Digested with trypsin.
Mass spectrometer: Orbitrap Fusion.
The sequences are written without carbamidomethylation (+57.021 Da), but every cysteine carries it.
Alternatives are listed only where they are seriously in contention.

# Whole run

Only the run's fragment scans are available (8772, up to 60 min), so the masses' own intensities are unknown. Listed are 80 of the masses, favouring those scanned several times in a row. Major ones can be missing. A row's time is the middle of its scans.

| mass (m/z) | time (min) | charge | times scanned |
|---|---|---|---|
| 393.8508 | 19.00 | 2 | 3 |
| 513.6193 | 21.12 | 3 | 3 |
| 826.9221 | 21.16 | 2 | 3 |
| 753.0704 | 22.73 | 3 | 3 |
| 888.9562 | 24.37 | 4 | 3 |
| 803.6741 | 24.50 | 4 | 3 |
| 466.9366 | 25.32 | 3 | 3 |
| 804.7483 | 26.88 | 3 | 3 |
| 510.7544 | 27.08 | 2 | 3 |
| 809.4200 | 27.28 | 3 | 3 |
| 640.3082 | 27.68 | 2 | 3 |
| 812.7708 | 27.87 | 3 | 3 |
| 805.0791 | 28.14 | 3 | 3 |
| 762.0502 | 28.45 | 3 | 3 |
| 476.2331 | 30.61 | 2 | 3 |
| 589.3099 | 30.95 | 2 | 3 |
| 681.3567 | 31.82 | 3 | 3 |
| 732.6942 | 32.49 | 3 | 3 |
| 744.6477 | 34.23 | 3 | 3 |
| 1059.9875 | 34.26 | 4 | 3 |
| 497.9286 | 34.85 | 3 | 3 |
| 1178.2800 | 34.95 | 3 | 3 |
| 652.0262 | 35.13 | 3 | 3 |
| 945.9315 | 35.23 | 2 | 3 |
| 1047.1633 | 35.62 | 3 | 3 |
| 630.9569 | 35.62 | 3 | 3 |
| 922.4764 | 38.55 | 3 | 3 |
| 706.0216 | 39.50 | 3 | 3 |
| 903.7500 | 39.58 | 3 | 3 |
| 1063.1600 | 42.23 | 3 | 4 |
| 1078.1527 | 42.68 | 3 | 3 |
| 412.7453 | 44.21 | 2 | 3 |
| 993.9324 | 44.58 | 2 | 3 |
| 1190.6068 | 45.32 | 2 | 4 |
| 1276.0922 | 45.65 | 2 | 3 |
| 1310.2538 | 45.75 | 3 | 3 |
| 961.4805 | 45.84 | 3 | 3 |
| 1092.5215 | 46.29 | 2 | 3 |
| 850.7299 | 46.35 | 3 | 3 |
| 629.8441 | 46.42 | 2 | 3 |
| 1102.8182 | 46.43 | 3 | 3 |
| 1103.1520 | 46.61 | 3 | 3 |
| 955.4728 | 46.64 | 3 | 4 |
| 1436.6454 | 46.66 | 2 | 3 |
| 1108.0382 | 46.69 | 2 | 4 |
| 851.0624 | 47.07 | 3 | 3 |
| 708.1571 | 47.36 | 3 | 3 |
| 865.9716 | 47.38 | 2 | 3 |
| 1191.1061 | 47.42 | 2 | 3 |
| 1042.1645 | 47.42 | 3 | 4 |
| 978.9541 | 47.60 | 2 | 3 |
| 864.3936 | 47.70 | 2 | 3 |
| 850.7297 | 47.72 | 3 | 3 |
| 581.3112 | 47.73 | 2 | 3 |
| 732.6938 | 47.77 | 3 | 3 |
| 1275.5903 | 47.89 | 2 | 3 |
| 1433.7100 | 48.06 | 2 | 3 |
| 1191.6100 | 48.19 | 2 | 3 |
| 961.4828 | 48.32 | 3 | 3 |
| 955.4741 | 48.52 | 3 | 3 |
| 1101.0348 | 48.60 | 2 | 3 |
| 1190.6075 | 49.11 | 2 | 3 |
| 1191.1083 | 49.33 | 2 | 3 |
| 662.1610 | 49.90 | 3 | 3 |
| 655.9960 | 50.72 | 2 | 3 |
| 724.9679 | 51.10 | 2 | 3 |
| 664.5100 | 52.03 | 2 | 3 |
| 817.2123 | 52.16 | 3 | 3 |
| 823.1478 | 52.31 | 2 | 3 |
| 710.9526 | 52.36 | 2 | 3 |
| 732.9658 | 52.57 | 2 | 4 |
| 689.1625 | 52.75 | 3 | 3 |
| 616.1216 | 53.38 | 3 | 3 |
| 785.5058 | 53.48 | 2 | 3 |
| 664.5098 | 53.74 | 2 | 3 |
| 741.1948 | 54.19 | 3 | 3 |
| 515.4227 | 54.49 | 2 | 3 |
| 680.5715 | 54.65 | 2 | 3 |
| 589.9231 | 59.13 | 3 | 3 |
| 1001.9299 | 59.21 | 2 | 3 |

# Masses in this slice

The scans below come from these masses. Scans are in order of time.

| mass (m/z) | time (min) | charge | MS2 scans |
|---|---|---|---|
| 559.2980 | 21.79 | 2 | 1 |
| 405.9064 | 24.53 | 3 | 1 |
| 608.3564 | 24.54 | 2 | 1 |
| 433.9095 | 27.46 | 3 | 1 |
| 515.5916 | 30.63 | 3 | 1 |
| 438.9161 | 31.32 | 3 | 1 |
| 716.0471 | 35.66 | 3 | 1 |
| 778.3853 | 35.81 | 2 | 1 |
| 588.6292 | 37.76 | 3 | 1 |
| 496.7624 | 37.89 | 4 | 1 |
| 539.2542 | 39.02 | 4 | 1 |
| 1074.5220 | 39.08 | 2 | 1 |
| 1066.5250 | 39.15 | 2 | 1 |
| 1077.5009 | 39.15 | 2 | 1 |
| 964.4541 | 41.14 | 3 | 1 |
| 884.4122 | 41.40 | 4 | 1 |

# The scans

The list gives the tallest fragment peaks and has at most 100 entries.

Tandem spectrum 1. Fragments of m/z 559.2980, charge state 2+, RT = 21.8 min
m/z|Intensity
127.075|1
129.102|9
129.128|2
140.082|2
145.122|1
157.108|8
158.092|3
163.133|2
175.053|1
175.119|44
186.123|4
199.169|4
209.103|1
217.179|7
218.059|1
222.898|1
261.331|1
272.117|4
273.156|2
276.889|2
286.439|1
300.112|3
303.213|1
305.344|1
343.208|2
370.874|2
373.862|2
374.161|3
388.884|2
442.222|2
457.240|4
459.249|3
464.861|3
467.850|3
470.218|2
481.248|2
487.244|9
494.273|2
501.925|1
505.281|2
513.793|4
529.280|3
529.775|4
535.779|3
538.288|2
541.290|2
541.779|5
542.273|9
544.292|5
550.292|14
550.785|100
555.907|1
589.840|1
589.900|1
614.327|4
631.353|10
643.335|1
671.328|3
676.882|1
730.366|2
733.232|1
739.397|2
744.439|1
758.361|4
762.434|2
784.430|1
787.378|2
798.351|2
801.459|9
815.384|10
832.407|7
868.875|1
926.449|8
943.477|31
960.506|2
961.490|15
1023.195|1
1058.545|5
Top hit: RCGLPSSGKR
Match probability: 99%
Peaks accounted for:
550.785: precursor-NH3^2+
175.119: y1
943.477: b9
961.490: y9
550.292: precursor-H2O^2+
815.384: b8
631.353: y6
801.459: y8
487.244: b4
926.449: b9-NH3
157.108: y1-H2O
758.361: b7
457.240: int. PSSGK
614.327: y6-NH3
186.123: int. GK
300.112: b2-NH3
459.249: a4
671.328: b6
158.092: y1-NH3
374.161: b3
730.366: a7
343.208: y3-NH3
481.248: y9^2+
798.351: b8-NH3
470.218: b4-NH3
273.156: int. SGK
643.335: a6
303.213: y2
744.439: y7
784.430: y8-NH3
218.059: int. CG

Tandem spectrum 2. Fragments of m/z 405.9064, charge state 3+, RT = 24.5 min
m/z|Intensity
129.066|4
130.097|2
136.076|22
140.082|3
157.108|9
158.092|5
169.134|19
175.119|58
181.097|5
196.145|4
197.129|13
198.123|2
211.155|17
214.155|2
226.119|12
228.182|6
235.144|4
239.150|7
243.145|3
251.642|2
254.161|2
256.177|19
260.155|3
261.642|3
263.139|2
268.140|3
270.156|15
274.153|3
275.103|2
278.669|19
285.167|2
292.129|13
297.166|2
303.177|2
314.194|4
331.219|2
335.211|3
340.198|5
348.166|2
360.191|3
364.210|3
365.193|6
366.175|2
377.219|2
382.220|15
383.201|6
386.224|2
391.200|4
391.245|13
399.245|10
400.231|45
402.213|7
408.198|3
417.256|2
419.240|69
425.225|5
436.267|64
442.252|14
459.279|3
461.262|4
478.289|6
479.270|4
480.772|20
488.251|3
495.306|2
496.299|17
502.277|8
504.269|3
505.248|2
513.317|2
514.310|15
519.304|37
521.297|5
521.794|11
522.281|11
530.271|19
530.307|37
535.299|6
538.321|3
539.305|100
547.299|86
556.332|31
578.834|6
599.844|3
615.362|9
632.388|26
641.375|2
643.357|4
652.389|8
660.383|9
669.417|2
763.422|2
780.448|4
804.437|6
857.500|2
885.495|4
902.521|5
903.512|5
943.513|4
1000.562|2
Top hit: RVYQIPQRR
Match probability: 99%
Peaks accounted for:
539.305: y4-NH3
547.299: b4
419.240: b3
175.119: y1
400.231: precursor-NH3^3+
519.304: a4
530.307: y8^2+
556.332: y4
632.388: a5
136.076: imm Y
480.772: y7^2+
530.271: b4-NH3
278.669: y4^2+
256.177: b2
270.156: y4-NH3^2+
382.220: int. PQR
442.252: y3-NH3
292.129: int. YQ
391.245: a3
226.119: int. PQ
521.794: y8-NH3^2+
399.245: y6^2+
157.108: y1-H2O
660.383: b5
652.389: y5-NH3
402.213: b3-NH3
239.150: b2-NH3
228.182: a2
521.297: b8^2+
158.092: y1-NH3
643.357: b5-NH3
780.448: y6-NH3
314.194: y2-NH3
391.200: int. VYQ
885.495: b7
943.513: y7-NH3
235.144: int. VY-CO
459.279: y3
335.211: y5^2+
274.153: b4^2+
538.321: y4-H2O
198.123: int. PQ-CO
669.417: y5
331.219: y2
263.139: int. VY
857.500: a7
285.167: int. QR
495.306: int. IPQR

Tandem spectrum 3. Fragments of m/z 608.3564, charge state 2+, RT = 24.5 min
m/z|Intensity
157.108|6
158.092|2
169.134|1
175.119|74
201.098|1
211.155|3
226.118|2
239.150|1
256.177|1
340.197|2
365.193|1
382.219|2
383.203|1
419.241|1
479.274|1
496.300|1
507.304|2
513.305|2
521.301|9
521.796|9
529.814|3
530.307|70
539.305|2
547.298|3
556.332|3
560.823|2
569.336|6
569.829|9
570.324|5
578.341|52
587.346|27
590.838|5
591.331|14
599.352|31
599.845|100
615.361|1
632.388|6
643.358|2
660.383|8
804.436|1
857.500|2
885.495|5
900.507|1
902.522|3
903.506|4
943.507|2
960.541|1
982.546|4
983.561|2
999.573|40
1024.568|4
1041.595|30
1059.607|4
Same neutral mass as scan 2, in a different charge state and at about the same time. Recurring here: scan 2's b3, b4, b5, b7, b8^2+, y1, y4 and y8^2+.
Top hit: RVYQIPQRR
Match probability: 99%
Peaks accounted for:
599.845: precursor-NH3^2+
175.119: y1
530.307: y8^2+
599.352: precursor-H2O^2+
1041.595: b8
521.301: b8^2+
521.796: y8-NH3^2+
660.383: b5
632.388: a5
157.108: y1-H2O
885.495: b7
1059.607: y8
1024.568: b8-NH3
547.298: b4
556.332: y4
643.358: b5-NH3
158.092: y1-NH3
539.305: y4-NH3
226.118: int. PQ
943.507: y7-NH3
857.500: a7
382.219: int. PQR
239.150: b2-NH3
960.541: y7
419.241: b3
256.177: b2

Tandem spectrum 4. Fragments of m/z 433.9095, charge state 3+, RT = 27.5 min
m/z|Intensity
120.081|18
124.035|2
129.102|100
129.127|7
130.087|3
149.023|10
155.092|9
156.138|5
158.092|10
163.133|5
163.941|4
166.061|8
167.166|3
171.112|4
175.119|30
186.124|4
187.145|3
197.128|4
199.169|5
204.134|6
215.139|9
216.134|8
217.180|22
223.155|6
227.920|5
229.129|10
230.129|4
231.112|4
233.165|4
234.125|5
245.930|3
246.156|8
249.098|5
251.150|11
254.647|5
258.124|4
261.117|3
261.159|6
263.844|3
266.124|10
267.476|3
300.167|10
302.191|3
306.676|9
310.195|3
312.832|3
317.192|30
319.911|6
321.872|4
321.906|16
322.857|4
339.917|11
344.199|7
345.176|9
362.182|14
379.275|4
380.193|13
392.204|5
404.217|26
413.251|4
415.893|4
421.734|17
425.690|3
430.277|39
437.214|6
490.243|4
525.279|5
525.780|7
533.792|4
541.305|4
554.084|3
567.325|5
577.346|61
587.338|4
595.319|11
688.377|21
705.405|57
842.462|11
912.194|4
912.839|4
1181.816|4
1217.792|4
Top hit: SKELHQFLAAR
Match probability: 99%
Peaks accounted for:
577.346: y5
705.405: y6
430.277: y4
317.192: y3
175.119: y1
688.377: y6-NH3
120.081: imm F
421.734: y7^2+
362.182: int. ELH-H2O
380.193: int. ELH
595.319: b5
842.462: y7
251.150: int. LH
158.092: y1-NH3
266.124: int. HQ
300.167: y3-NH3
229.129: y2-NH3
345.176: b3
216.134: b2
246.156: y2
261.159: int. FL
223.155: int. LH-CO
567.325: a5
413.251: y4-NH3
533.792: y9-H2O^2+
233.165: int. FL-CO

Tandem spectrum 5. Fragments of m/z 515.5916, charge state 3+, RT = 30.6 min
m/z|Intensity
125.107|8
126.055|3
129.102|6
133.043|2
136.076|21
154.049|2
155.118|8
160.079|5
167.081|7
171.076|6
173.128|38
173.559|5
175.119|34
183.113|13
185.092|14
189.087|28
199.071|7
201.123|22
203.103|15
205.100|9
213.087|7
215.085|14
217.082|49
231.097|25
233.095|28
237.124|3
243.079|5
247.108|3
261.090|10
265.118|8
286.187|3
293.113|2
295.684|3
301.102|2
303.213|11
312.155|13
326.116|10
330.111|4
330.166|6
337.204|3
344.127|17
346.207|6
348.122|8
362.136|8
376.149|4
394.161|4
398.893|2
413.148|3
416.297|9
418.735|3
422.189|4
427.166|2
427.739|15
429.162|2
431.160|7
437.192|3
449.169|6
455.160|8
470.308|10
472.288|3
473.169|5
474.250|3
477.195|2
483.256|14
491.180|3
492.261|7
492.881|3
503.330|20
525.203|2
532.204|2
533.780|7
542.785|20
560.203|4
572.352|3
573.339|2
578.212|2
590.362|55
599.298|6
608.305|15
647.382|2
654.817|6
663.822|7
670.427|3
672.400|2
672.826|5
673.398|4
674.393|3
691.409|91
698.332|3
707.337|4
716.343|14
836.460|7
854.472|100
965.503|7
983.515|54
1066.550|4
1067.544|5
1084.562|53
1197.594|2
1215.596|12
Top hit: LSEMTEYTSSLKR
Match probability: 99%
Peaks accounted for:
854.472: y7
691.409: y6
590.362: y5
983.515: y8
1084.562: y9
217.082: int. SE
173.128: a2
175.119: y1
189.087: int. TS
233.095: int. MT
231.097: int. TE
201.123: b2
136.076: imm Y
542.785: y9^2+
503.330: y4
344.127: int. EMT-H2O
608.305: y10^2+
427.739: y7^2+
203.103: int. TE-CO
716.343: y12^2+
483.256: y8-H2O^2+
215.085: int. MT-H2O
312.155: b3-H2O
183.113: b2-H2O
1215.596: y10
303.213: y2
261.090: int. EM
205.100: int. MT-CO
416.297: y3
362.136: int. EMT
265.118: int. YT
348.122: int. SEM
533.780: y9-H2O^2+
965.503: y8-H2O
492.261: y8^2+
199.071: int. SE-H2O
213.087: int. TE-H2O
836.460: y7-H2O
663.822: y11-H2O^2+
346.207: y6^2+
449.169: int. SEMT
599.298: y10-H2O^2+
171.076: int. TS-H2O
330.166: b3
243.079: int. EM-H2O
1067.544: y9-NH3
672.826: y11^2+
1066.550: y9-H2O
330.111: int. SEM-H2O
394.161: int. TEY
707.337: y12-H2O^2+
376.149: int. TEY-H2O
673.398: y6-H2O
491.180: int. EMTE
286.187: y2-NH3
295.684: y5^2+
237.124: int. YT-CO
418.735: y7-H2O^2+
572.352: y5-H2O
337.204: y6-H2O^2+
247.108: int. YT-H2O
293.113: int. EY
1197.594: y10-H2O
573.339: y5-NH3
525.203: int. MTEY

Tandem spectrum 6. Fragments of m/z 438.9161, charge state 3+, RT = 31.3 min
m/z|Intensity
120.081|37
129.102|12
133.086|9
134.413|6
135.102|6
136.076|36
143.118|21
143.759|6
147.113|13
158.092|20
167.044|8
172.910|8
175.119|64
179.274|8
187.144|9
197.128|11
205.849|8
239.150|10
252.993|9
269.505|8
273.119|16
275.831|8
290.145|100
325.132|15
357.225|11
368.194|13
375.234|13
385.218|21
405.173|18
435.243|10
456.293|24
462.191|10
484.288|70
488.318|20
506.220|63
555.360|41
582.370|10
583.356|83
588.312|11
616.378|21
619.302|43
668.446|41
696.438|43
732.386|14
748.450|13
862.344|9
Top hit: VREVVLLTDDR
Match probability: 99%
Peaks accounted for:
290.145: y2
583.356: b5
484.288: b4
175.119: y1
506.220: y4
619.302: y5
696.438: b6
555.360: a5
668.446: a6
120.081: b2-NH3^2+
456.293: a4
385.218: b3
158.092: y1-NH3
405.173: y3
273.119: y2-NH3
732.386: y6
368.194: b3-NH3
357.225: a3
239.150: b2-NH3

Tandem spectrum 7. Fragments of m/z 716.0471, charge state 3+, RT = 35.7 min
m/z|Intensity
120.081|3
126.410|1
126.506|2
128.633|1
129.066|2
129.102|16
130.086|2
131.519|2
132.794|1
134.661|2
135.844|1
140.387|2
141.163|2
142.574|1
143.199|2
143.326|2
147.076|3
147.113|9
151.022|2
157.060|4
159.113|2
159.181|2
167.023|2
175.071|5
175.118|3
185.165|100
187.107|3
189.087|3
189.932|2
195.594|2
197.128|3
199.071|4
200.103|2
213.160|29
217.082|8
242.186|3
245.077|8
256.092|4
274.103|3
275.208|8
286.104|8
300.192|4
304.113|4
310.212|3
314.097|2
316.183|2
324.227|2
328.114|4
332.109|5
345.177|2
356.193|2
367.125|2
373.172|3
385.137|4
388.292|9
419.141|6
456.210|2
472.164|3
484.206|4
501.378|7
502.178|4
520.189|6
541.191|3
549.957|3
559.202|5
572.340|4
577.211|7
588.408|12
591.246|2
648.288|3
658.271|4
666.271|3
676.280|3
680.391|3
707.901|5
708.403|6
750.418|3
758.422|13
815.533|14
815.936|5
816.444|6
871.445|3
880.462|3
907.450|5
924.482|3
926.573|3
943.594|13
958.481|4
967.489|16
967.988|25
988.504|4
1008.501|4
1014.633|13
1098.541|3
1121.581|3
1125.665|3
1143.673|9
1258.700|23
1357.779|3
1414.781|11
Top hit: LVSSEDTGVDEAQVQSLLKK
Match probability: 99%
Peaks accounted for:
185.165: a2
213.160: b2
967.988: y18^2+ isotope
1258.700: y11
129.102: y1-H2O
967.489: y18^2+
815.533: y7
943.594: y8
1014.633: y9
758.422: y14^2+
588.408: y5
1414.781: y13
1143.673: y10
388.292: y3
147.113: y1
275.208: y2
286.104: int. SSE-H2O
217.082: int. SE
245.077: int. ED
501.378: y4
708.403: y13^2+ isotope
816.444: y15^2+ isotope
419.141: int. SSED
175.071: int. SS
815.936: y15^2+
332.109: int. SED
707.901: y13^2+
958.481: y18-H2O^2+
304.113: int. SSE
157.060: int. SS-H2O
1008.501: y19-NH3^2+
199.071: int. SE-H2O
300.192: b3
572.340: y10^2+
256.092: int. DTG-H2O
926.573: y8-NH3
880.462: y16^2+
373.172: int. DTGV
242.186: int. LK
274.103: int. DTG
871.445: y16-H2O^2+
1357.779: y12
189.087: int. SE-CO
147.076: int. SS-CO
187.107: int. VS
1125.665: y10-H2O
130.086: y1-NH3
314.097: int. SED-H2O
356.193: int. QVQ
200.103: int. AQ
159.113: int. VS-CO

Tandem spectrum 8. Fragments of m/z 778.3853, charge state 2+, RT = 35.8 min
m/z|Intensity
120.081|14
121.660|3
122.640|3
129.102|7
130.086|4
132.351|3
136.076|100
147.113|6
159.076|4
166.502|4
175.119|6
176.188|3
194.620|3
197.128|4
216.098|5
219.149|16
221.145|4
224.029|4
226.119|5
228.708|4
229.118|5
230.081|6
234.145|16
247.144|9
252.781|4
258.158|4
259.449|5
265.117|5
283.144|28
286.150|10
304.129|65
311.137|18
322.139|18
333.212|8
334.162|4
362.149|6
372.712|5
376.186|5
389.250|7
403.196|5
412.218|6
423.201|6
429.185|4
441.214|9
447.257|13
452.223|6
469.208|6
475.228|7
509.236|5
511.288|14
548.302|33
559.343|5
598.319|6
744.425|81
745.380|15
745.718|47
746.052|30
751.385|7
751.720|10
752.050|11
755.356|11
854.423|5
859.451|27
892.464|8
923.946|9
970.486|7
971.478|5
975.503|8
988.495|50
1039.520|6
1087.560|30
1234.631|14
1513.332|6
Top hit: GTYFVEDPVTNVSK
Match probability: 99%
Peaks accounted for:
136.076: imm Y
744.425: y7
304.129: b3-H2O
988.495: y9
548.302: y5
1087.560: y10
283.144: int. YF-CO
859.451: y8
311.137: int. YF
322.139: b3
234.145: y2
219.149: int. FV-CO
120.081: imm F
511.288: int. PVTNV
1234.631: y11
447.257: y4
247.144: int. FV
441.214: a4
333.212: y3
970.486: y9-H2O
129.102: y1-H2O
412.218: int. PVTN
469.208: b4
147.113: y1
598.319: int. PVTNVS
229.118: int. VE
216.098: int. TN
265.117: int. TY
376.186: int. FVE
372.712: y7^2+
159.076: b2
130.086: y1-NH3
197.128: int. PV

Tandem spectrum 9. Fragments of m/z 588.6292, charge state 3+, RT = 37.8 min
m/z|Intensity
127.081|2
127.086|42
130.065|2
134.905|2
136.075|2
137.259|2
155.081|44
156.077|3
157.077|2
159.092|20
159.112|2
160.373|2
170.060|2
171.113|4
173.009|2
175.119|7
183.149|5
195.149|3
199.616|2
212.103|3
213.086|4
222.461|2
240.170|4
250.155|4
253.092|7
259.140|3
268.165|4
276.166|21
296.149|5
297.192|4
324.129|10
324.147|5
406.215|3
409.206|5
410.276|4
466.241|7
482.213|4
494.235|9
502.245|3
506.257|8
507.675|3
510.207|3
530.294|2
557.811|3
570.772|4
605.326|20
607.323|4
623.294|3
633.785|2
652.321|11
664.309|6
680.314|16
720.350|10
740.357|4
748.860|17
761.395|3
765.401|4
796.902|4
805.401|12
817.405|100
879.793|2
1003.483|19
Top hit: GPLGLADHWPDVTETR
Match probability: 99%
Peaks accounted for:
817.405: y7
155.081: b2
127.086: a2
276.166: y2
605.326: y5
159.092: imm W
1003.483: y8
748.860: y13^2+
805.401: y14^2+
720.350: y6
324.129: int. ADH
506.257: y4
175.119: y1
253.092: int. DH
296.149: int. HW-CO
324.147: int. HW
409.206: y7^2+
213.086: int. PD
570.772: y9^2+
240.170: a3
250.155: b3-H2O
171.113: int. LG
268.165: b3
761.395: b8
510.207: int. ADHW
502.245: y8^2+
259.140: y2-NH3

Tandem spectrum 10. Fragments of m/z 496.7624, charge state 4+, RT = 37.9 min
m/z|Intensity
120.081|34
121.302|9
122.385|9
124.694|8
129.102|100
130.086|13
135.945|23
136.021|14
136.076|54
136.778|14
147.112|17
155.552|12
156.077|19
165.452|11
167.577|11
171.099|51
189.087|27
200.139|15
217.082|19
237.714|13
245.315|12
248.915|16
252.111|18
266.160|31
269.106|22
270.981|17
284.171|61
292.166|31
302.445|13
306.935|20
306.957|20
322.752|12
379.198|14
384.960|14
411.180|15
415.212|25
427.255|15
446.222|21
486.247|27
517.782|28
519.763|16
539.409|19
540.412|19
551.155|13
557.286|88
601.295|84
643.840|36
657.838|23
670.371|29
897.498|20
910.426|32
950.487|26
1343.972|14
Top hit: YKSESEILHNILAAMHK
Match probability: 99%
Peaks accounted for:
129.102: y1-H2O
557.286: y5
601.295: b10^2+
284.171: y2
136.076: imm Y
292.166: b2
266.160: y2-H2O
670.371: y6
517.782: y9^2+
189.087: int. SE-CO
486.247: y4
950.487: b8
415.212: y3
657.838: b11^2+
269.106: int. MH
897.498: y8
217.082: int. SE
252.111: int. HN
147.112: y1
411.180: int. AAMH
379.198: b3
130.086: y1-NH3

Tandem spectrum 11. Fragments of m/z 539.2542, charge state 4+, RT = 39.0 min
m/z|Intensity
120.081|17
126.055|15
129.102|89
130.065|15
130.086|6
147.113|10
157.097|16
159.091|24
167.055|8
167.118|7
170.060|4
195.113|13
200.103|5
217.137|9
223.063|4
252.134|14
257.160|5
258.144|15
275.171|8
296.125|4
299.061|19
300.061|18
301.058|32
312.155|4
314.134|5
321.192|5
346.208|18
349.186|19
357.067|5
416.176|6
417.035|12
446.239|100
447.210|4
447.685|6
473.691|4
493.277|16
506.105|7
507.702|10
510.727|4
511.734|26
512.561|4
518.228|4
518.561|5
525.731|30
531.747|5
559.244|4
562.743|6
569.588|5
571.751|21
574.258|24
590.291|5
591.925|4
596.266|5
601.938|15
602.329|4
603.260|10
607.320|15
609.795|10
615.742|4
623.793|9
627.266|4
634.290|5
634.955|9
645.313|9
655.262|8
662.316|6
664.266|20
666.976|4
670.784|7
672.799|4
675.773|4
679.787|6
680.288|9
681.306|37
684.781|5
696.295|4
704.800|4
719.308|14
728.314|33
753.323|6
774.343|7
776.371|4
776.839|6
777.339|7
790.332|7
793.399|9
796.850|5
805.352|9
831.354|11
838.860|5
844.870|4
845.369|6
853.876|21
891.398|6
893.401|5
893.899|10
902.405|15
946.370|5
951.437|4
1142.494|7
Top hit: GVPPPPGPPSEPVDWNFAQK and a calcium ion in place of two protons (+37.947 Da), position not fixed by the fragments
Match probability: 90%
Peaks accounted for:
446.239: int. PPPPG
129.102: a2
728.314: y12^2+
159.091: imm W
571.751: y9^2+
853.876: y15^2+
349.186: int. PPPG
346.208: y3
120.081: imm F
493.277: y4
157.097: b2
902.405: y16^2+
607.320: y5
258.144: y2-NH3
252.134: int. PPG
719.308: y12-H2O^2+
893.899: y16-NH3^2+
147.113: y1
805.352: y14^2+
680.288: y11^2+ isotope
793.399: y6
275.171: y2
777.339: y13^2+ isotope
670.784: y11-H2O^2+
1142.494: y9
845.369: y15-NH3^2+
776.839: y13^2+
562.743: y9-H2O^2+
130.086: y1-NH3
679.787: y11^2+
893.401: y16-H2O^2+
590.291: y5-NH3
946.370: y7
314.134: int. PSE
257.160: y2-H2O
776.371: y6-NH3
844.870: y15-H2O^2+
473.691: y7^2+
627.266: y10-H2O^2+
602.329: b7
296.125: int. PSE-H2O

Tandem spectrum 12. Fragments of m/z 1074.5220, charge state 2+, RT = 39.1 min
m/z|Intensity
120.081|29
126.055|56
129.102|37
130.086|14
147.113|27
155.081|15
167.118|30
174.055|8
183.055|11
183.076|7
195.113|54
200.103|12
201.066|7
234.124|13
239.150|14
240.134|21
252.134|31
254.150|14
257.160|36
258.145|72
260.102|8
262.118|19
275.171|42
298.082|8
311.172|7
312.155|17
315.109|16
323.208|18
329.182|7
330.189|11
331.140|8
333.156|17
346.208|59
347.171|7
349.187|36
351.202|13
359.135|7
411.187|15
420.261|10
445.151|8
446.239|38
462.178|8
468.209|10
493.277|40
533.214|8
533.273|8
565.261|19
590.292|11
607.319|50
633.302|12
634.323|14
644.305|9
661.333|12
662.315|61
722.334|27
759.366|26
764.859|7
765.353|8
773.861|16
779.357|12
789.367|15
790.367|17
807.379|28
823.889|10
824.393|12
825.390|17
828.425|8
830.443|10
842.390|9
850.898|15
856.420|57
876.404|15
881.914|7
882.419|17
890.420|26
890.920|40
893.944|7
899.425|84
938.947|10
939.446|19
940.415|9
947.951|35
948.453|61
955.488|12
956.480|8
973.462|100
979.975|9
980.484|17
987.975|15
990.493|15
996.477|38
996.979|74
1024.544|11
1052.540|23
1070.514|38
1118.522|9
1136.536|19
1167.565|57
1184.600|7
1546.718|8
Against scan 11, this peptide measures about 5.96 Da lighter. Shared peaks include that scan's y1, y2, y3, y4 and y5. Moved by the same mass, divided by the ion's charge: scan 11's y7 to 940.415, y9 to 1136.536, y13^2+ to 773.861, y15^2+ to 850.898, y16^2+ to 899.425.
Top hit: GVPPPPGPPSEPVDW(diox)NFAQK
Match probability: 90%
Peaks accounted for:
899.425: y16^2+
996.979: y18^2+ isotope
258.145: y2-NH3
948.453: y17^2+ isotope
346.208: y3
607.319: y5
275.171: y2
890.920: y16-NH3^2+
493.277: y4
446.239: int. PPPPG
996.477: y18^2+
129.102: a2
257.160: y2-H2O
349.187: int. PPPG
947.951: y17^2+
252.134: int. PPG
120.081: imm F
147.113: y1
890.420: y16-H2O^2+
1136.536: y9
565.261: int. PGPPSE
939.446: y17-NH3^2+
323.208: a4
333.156: int. NFA
825.390: y6
312.155: int. PVD
773.861: y13^2+
411.187: int. PPSE
850.898: y15^2+
130.086: y1-NH3
254.150: b3
351.202: b4
590.292: y5-NH3
938.947: y17-H2O^2+
842.390: y15-NH3^2+
940.415: y7
1118.522: y9-H2O
533.273: int. PPGPPS
765.353: y13-NH3^2+
1546.718: y13
329.182: y3-NH3
347.171: int. FAQ
764.859: y13-H2O^2+

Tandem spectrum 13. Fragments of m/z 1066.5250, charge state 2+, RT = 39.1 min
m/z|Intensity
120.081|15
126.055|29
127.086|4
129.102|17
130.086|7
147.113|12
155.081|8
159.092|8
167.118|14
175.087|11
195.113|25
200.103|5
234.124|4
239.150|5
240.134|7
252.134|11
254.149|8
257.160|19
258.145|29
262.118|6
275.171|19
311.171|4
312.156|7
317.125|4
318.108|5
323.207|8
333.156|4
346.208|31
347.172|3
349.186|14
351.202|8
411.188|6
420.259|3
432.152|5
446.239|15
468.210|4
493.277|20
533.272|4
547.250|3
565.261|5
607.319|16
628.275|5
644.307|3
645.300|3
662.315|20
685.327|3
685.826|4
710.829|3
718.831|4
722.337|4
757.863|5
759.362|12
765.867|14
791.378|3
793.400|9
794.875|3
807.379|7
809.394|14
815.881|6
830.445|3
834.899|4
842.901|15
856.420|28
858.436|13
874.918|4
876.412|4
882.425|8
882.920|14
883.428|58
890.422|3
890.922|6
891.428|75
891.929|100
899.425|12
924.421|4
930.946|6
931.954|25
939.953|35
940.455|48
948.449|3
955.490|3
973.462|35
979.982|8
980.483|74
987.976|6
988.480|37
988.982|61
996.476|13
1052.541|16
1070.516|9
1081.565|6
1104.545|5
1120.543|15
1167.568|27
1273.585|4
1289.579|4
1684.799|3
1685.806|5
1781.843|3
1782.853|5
Relative to scan 12, this peptide measures about 15.99 Da lighter. Shared peaks include that scan's b3, b4, y1, y2, y3, y4 and y5. Shifted by that mass, divided by the ion's charge: scan 12's y6 to 809.394, y7 to 924.421, y9 to 1120.543, y13^2+ to 765.867, y15^2+ to 842.901.
Top hit: GVPPPPGPPSEPVDW(ox)NFAQK
Match probability: 75%
Peaks accounted for:
891.929: y16^2+ isotope
891.428: y16^2+
988.982: y18^2+ isotope
940.455: y17^2+ isotope
988.480: y18^2+
939.953: y17^2+
346.208: y3
258.145: y2-NH3
493.277: y4
275.171: y2
257.160: y2-H2O
129.102: a2
607.319: y5
446.239: int. PPPPG
842.901: y15^2+
1120.543: y9
120.081: imm F
809.394: y6
765.867: y13^2+
349.186: int. PPPG
882.920: y16-NH3^2+
147.113: y1
252.134: int. PPG
254.149: b3
323.207: a4
159.092: imm W
882.425: y16-H2O^2+
351.202: b4
312.156: int. PVD
130.086: y1-NH3
411.188: int. PPSE
930.946: y17-H2O^2+
565.261: int. PGPPSE
1782.853: y16 isotope
628.275: int. PVDW(ox)N
1685.806: y15 isotope
432.152: int. DW(ox)N
333.156: int. NFA
533.272: int. PPGPPS
924.421: y7
347.172: int. FAQ
1684.799: y15
1781.843: y16

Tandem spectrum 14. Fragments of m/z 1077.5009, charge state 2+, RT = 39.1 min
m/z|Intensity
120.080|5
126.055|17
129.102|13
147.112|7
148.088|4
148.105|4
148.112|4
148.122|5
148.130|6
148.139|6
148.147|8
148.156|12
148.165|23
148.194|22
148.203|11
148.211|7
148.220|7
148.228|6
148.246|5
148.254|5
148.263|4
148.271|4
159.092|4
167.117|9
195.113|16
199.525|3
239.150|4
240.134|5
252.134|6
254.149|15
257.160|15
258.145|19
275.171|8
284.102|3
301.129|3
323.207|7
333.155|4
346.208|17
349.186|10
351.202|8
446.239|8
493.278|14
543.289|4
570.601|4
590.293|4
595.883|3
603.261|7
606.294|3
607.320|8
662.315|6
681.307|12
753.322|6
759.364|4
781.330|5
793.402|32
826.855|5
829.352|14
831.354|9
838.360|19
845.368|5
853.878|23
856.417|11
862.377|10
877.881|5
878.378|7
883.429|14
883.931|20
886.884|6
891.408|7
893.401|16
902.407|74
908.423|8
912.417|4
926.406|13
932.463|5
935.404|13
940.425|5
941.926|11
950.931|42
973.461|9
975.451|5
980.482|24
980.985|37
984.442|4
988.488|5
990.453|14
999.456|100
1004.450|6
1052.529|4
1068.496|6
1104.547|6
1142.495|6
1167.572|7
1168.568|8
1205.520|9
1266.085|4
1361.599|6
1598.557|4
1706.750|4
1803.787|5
The same neutral mass as scan 11, in a different charge state and at about the same time. A modification may sit on another residue here, which would move the fragments between the two sites. Recurring here: scan 11's y1, y2, y3, y4, y5, y6, y15^2+ and y16^2+.
Top hit: GVPPPPGPPSEPVDWNFAQK plus a calcium ion in place of two protons (+37.947 Da), site not determined
Match probability: 90%
Peaks accounted for:
999.456: y18^2+
902.407: y16^2+
950.931: y17^2+
793.402: y6
853.878: y15^2+
258.145: y2-NH3
346.208: y3
195.113: int. PP
893.401: y16-H2O^2+
254.149: b3
257.160: y2-H2O
493.278: y4
129.102: a2
941.926: y17-H2O^2+
349.186: int. PPPG
167.117: int. PP-CO
275.171: y2
607.320: y5
446.239: int. PPPPG
908.423: y7
351.202: b4
147.112: y1
891.408: y7-NH3
323.207: a4
252.134: int. PPG
1068.496: precursor-H2O^2+
1361.599: b14
1104.547: y9
120.080: imm F
1803.787: y16
845.368: y15-NH3^2+
1706.750: y15
543.289: int. PPPPGP
333.155: int. NFA
590.293: y5-NH3
159.092: imm W
301.129: int. WN

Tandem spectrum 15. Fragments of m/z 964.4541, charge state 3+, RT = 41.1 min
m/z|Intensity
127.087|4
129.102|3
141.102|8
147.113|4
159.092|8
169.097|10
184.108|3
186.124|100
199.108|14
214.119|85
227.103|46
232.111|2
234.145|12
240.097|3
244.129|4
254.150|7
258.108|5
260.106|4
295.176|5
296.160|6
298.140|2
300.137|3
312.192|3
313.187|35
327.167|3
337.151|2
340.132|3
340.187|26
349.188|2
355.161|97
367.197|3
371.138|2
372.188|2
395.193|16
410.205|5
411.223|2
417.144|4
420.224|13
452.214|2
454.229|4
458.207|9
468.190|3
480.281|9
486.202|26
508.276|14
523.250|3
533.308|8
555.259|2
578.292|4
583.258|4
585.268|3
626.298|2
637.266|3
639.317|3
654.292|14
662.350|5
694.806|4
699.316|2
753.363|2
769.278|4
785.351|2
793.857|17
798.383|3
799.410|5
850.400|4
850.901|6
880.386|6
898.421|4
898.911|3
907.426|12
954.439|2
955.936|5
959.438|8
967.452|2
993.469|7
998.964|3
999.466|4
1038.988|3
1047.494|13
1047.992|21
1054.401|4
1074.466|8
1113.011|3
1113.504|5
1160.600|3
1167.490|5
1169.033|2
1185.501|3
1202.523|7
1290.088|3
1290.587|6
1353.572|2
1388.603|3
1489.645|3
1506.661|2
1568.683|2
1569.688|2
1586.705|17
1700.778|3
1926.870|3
Top hit: NVVPEQMPAPELPTWQDCHELWSK
Match probability: 99%
Peaks accounted for:
186.124: a2
355.161: int. PEQ
214.119: b2
227.103: int. PE
313.187: b3
486.202: int. PEQM
340.187: int. PEL
1047.992: y17^2+ isotope
1586.705: y12
793.857: y12^2+
395.193: int. PAPE
199.108: int. PT
654.292: int. PEQMPA
508.276: int. PAPEL
420.224: y3
1047.494: y17^2+
234.145: y2
169.097: int. PA
533.308: y4
141.102: int. PA-CO
1074.466: y8
959.438: y7
159.092: imm W
1202.523: y9
850.901: y13^2+ isotope
1290.587: y21^2+ isotope
296.160: b3-NH3
295.176: b3-H2O
1113.504: y18^2+ isotope
662.350: y5
258.108: int. EQ
799.410: y6
583.258: int. PEQMP
850.400: y13^2+
999.466: y16^2+ isotope
260.106: int. QM
694.806: y10^2+
147.113: y1
454.229: int. VPEQ
1388.603: y10
1290.088: y21^2+
1185.501: y9-NH3
312.192: int. LPT
240.097: int. EQ-H2O
998.964: y16^2+
798.383: b7
300.137: int. MPA
1489.645: y11
1113.011: y18^2+
129.102: y1-H2O
298.140: int. APE
954.439: y15-H2O^2+
411.223: int. APEL
1569.688: y12-NH3
232.111: int. QM-CO
1568.683: y12-H2O
337.151: int. PEQ-H2O

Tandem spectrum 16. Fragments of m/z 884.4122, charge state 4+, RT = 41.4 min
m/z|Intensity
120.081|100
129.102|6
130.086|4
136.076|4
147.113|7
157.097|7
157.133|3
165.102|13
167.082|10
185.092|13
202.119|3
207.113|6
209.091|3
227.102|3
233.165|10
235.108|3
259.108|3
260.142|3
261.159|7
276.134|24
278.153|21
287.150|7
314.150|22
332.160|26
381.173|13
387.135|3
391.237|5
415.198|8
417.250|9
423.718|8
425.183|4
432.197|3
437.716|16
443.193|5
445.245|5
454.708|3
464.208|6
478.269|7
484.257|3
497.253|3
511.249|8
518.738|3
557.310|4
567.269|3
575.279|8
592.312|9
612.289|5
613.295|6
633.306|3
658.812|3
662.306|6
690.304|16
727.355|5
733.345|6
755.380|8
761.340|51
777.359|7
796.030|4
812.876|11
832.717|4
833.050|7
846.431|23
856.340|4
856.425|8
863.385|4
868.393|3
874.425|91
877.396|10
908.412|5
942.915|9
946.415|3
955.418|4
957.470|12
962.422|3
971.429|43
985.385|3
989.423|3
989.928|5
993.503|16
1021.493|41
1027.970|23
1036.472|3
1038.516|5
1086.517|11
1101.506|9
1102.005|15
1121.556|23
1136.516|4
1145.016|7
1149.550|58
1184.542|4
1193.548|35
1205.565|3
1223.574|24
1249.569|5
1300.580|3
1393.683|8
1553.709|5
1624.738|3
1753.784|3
Top hit: FRCPEALFQPSFLGMEACGIHETTYNSIMK
Match probability: 99%
Peaks accounted for:
120.081: imm F
874.425: b7
1149.550: b9
761.340: b6
971.429: y17^2+
1021.493: b8
1193.548: y21^2+
332.160: int. PSF
1223.574: y10
276.134: int. FQ
1027.970: y18^2+
846.431: a7
1121.556: a9
314.150: int. PSF-H2O
278.153: y2
437.716: b7^2+
690.304: b5
993.503: a8
1102.005: y19^2+ isotope
185.092: int. PS
381.173: b6^2+
957.470: y8
1086.517: y9
812.876: y14^2+
167.082: int. PS-H2O
233.165: int. LF-CO
877.396: y15^2+
592.312: y5
942.915: y16^2+
1101.506: y19^2+
1393.683: y12
856.425: y7
575.279: b9^2+
511.249: b8^2+
755.380: y6
478.269: y4
157.097: int. PS-CO
147.113: y1
261.159: int. LF
1145.016: y20^2+
287.150: b2-NH3
777.359: y13^2+
464.208: b3
733.345: a6
129.102: y1-H2O
207.113: int. SF-CO
662.306: a5
1553.709: y13
391.237: y3
445.245: int. PSFL
612.289: y10^2+
130.086: y1-NH3
1136.516: y20-NH3^2+
1184.542: y21-H2O^2+
796.030: y21^3+
136.076: imm Y
868.393: y15-H2O^2+
1205.565: y10-H2O
962.422: y17-H2O^2+
1624.738: y14
227.102: int. PE
235.108: int. SF
658.812: b11-NH3^2+
1753.784: y15
260.142: y2-H2O
633.306: int. PSFLGM
209.091: int. PE-H2O
387.135: int. CPE

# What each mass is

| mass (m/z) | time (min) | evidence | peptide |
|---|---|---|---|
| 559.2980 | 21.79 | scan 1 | RCGLPSSGKR |
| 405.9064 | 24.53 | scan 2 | RVYQIPQRR |
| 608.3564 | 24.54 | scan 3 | RVYQIPQRR |
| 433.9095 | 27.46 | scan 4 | SKELHQFLAAR |
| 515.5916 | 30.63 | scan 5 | LSEMTEYTSSLKR |
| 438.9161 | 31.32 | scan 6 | VREVVLLTDDR |
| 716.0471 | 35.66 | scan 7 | LVSSEDTGVDEAQVQSLLKK |
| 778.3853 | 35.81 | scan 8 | GTYFVEDPVTNVSK |
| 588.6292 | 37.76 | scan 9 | GPLGLADHWPDVTETR |
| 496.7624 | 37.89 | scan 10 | YKSESEILHNILAAMHK |
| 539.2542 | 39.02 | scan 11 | GVPPPPGPPSEPVDWNFAQK and a calcium ion in place of two protons (+37.947 Da), position not fixed by the fragments |
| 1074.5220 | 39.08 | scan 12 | GVPPPPGPPSEPVDW(diox)NFAQK |
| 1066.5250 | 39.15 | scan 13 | GVPPPPGPPSEPVDW(ox)NFAQK (uncertain) |
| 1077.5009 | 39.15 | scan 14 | GVPPPPGPPSEPVDWNFAQK + a calcium ion in place of two protons (+37.947 Da) (site open) |
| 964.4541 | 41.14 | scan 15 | NVVPEQMPAPELPTWQDCHELWSK |
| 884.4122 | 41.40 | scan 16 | FRCPEALFQPSFLGMEACGIHETTYNSIMK |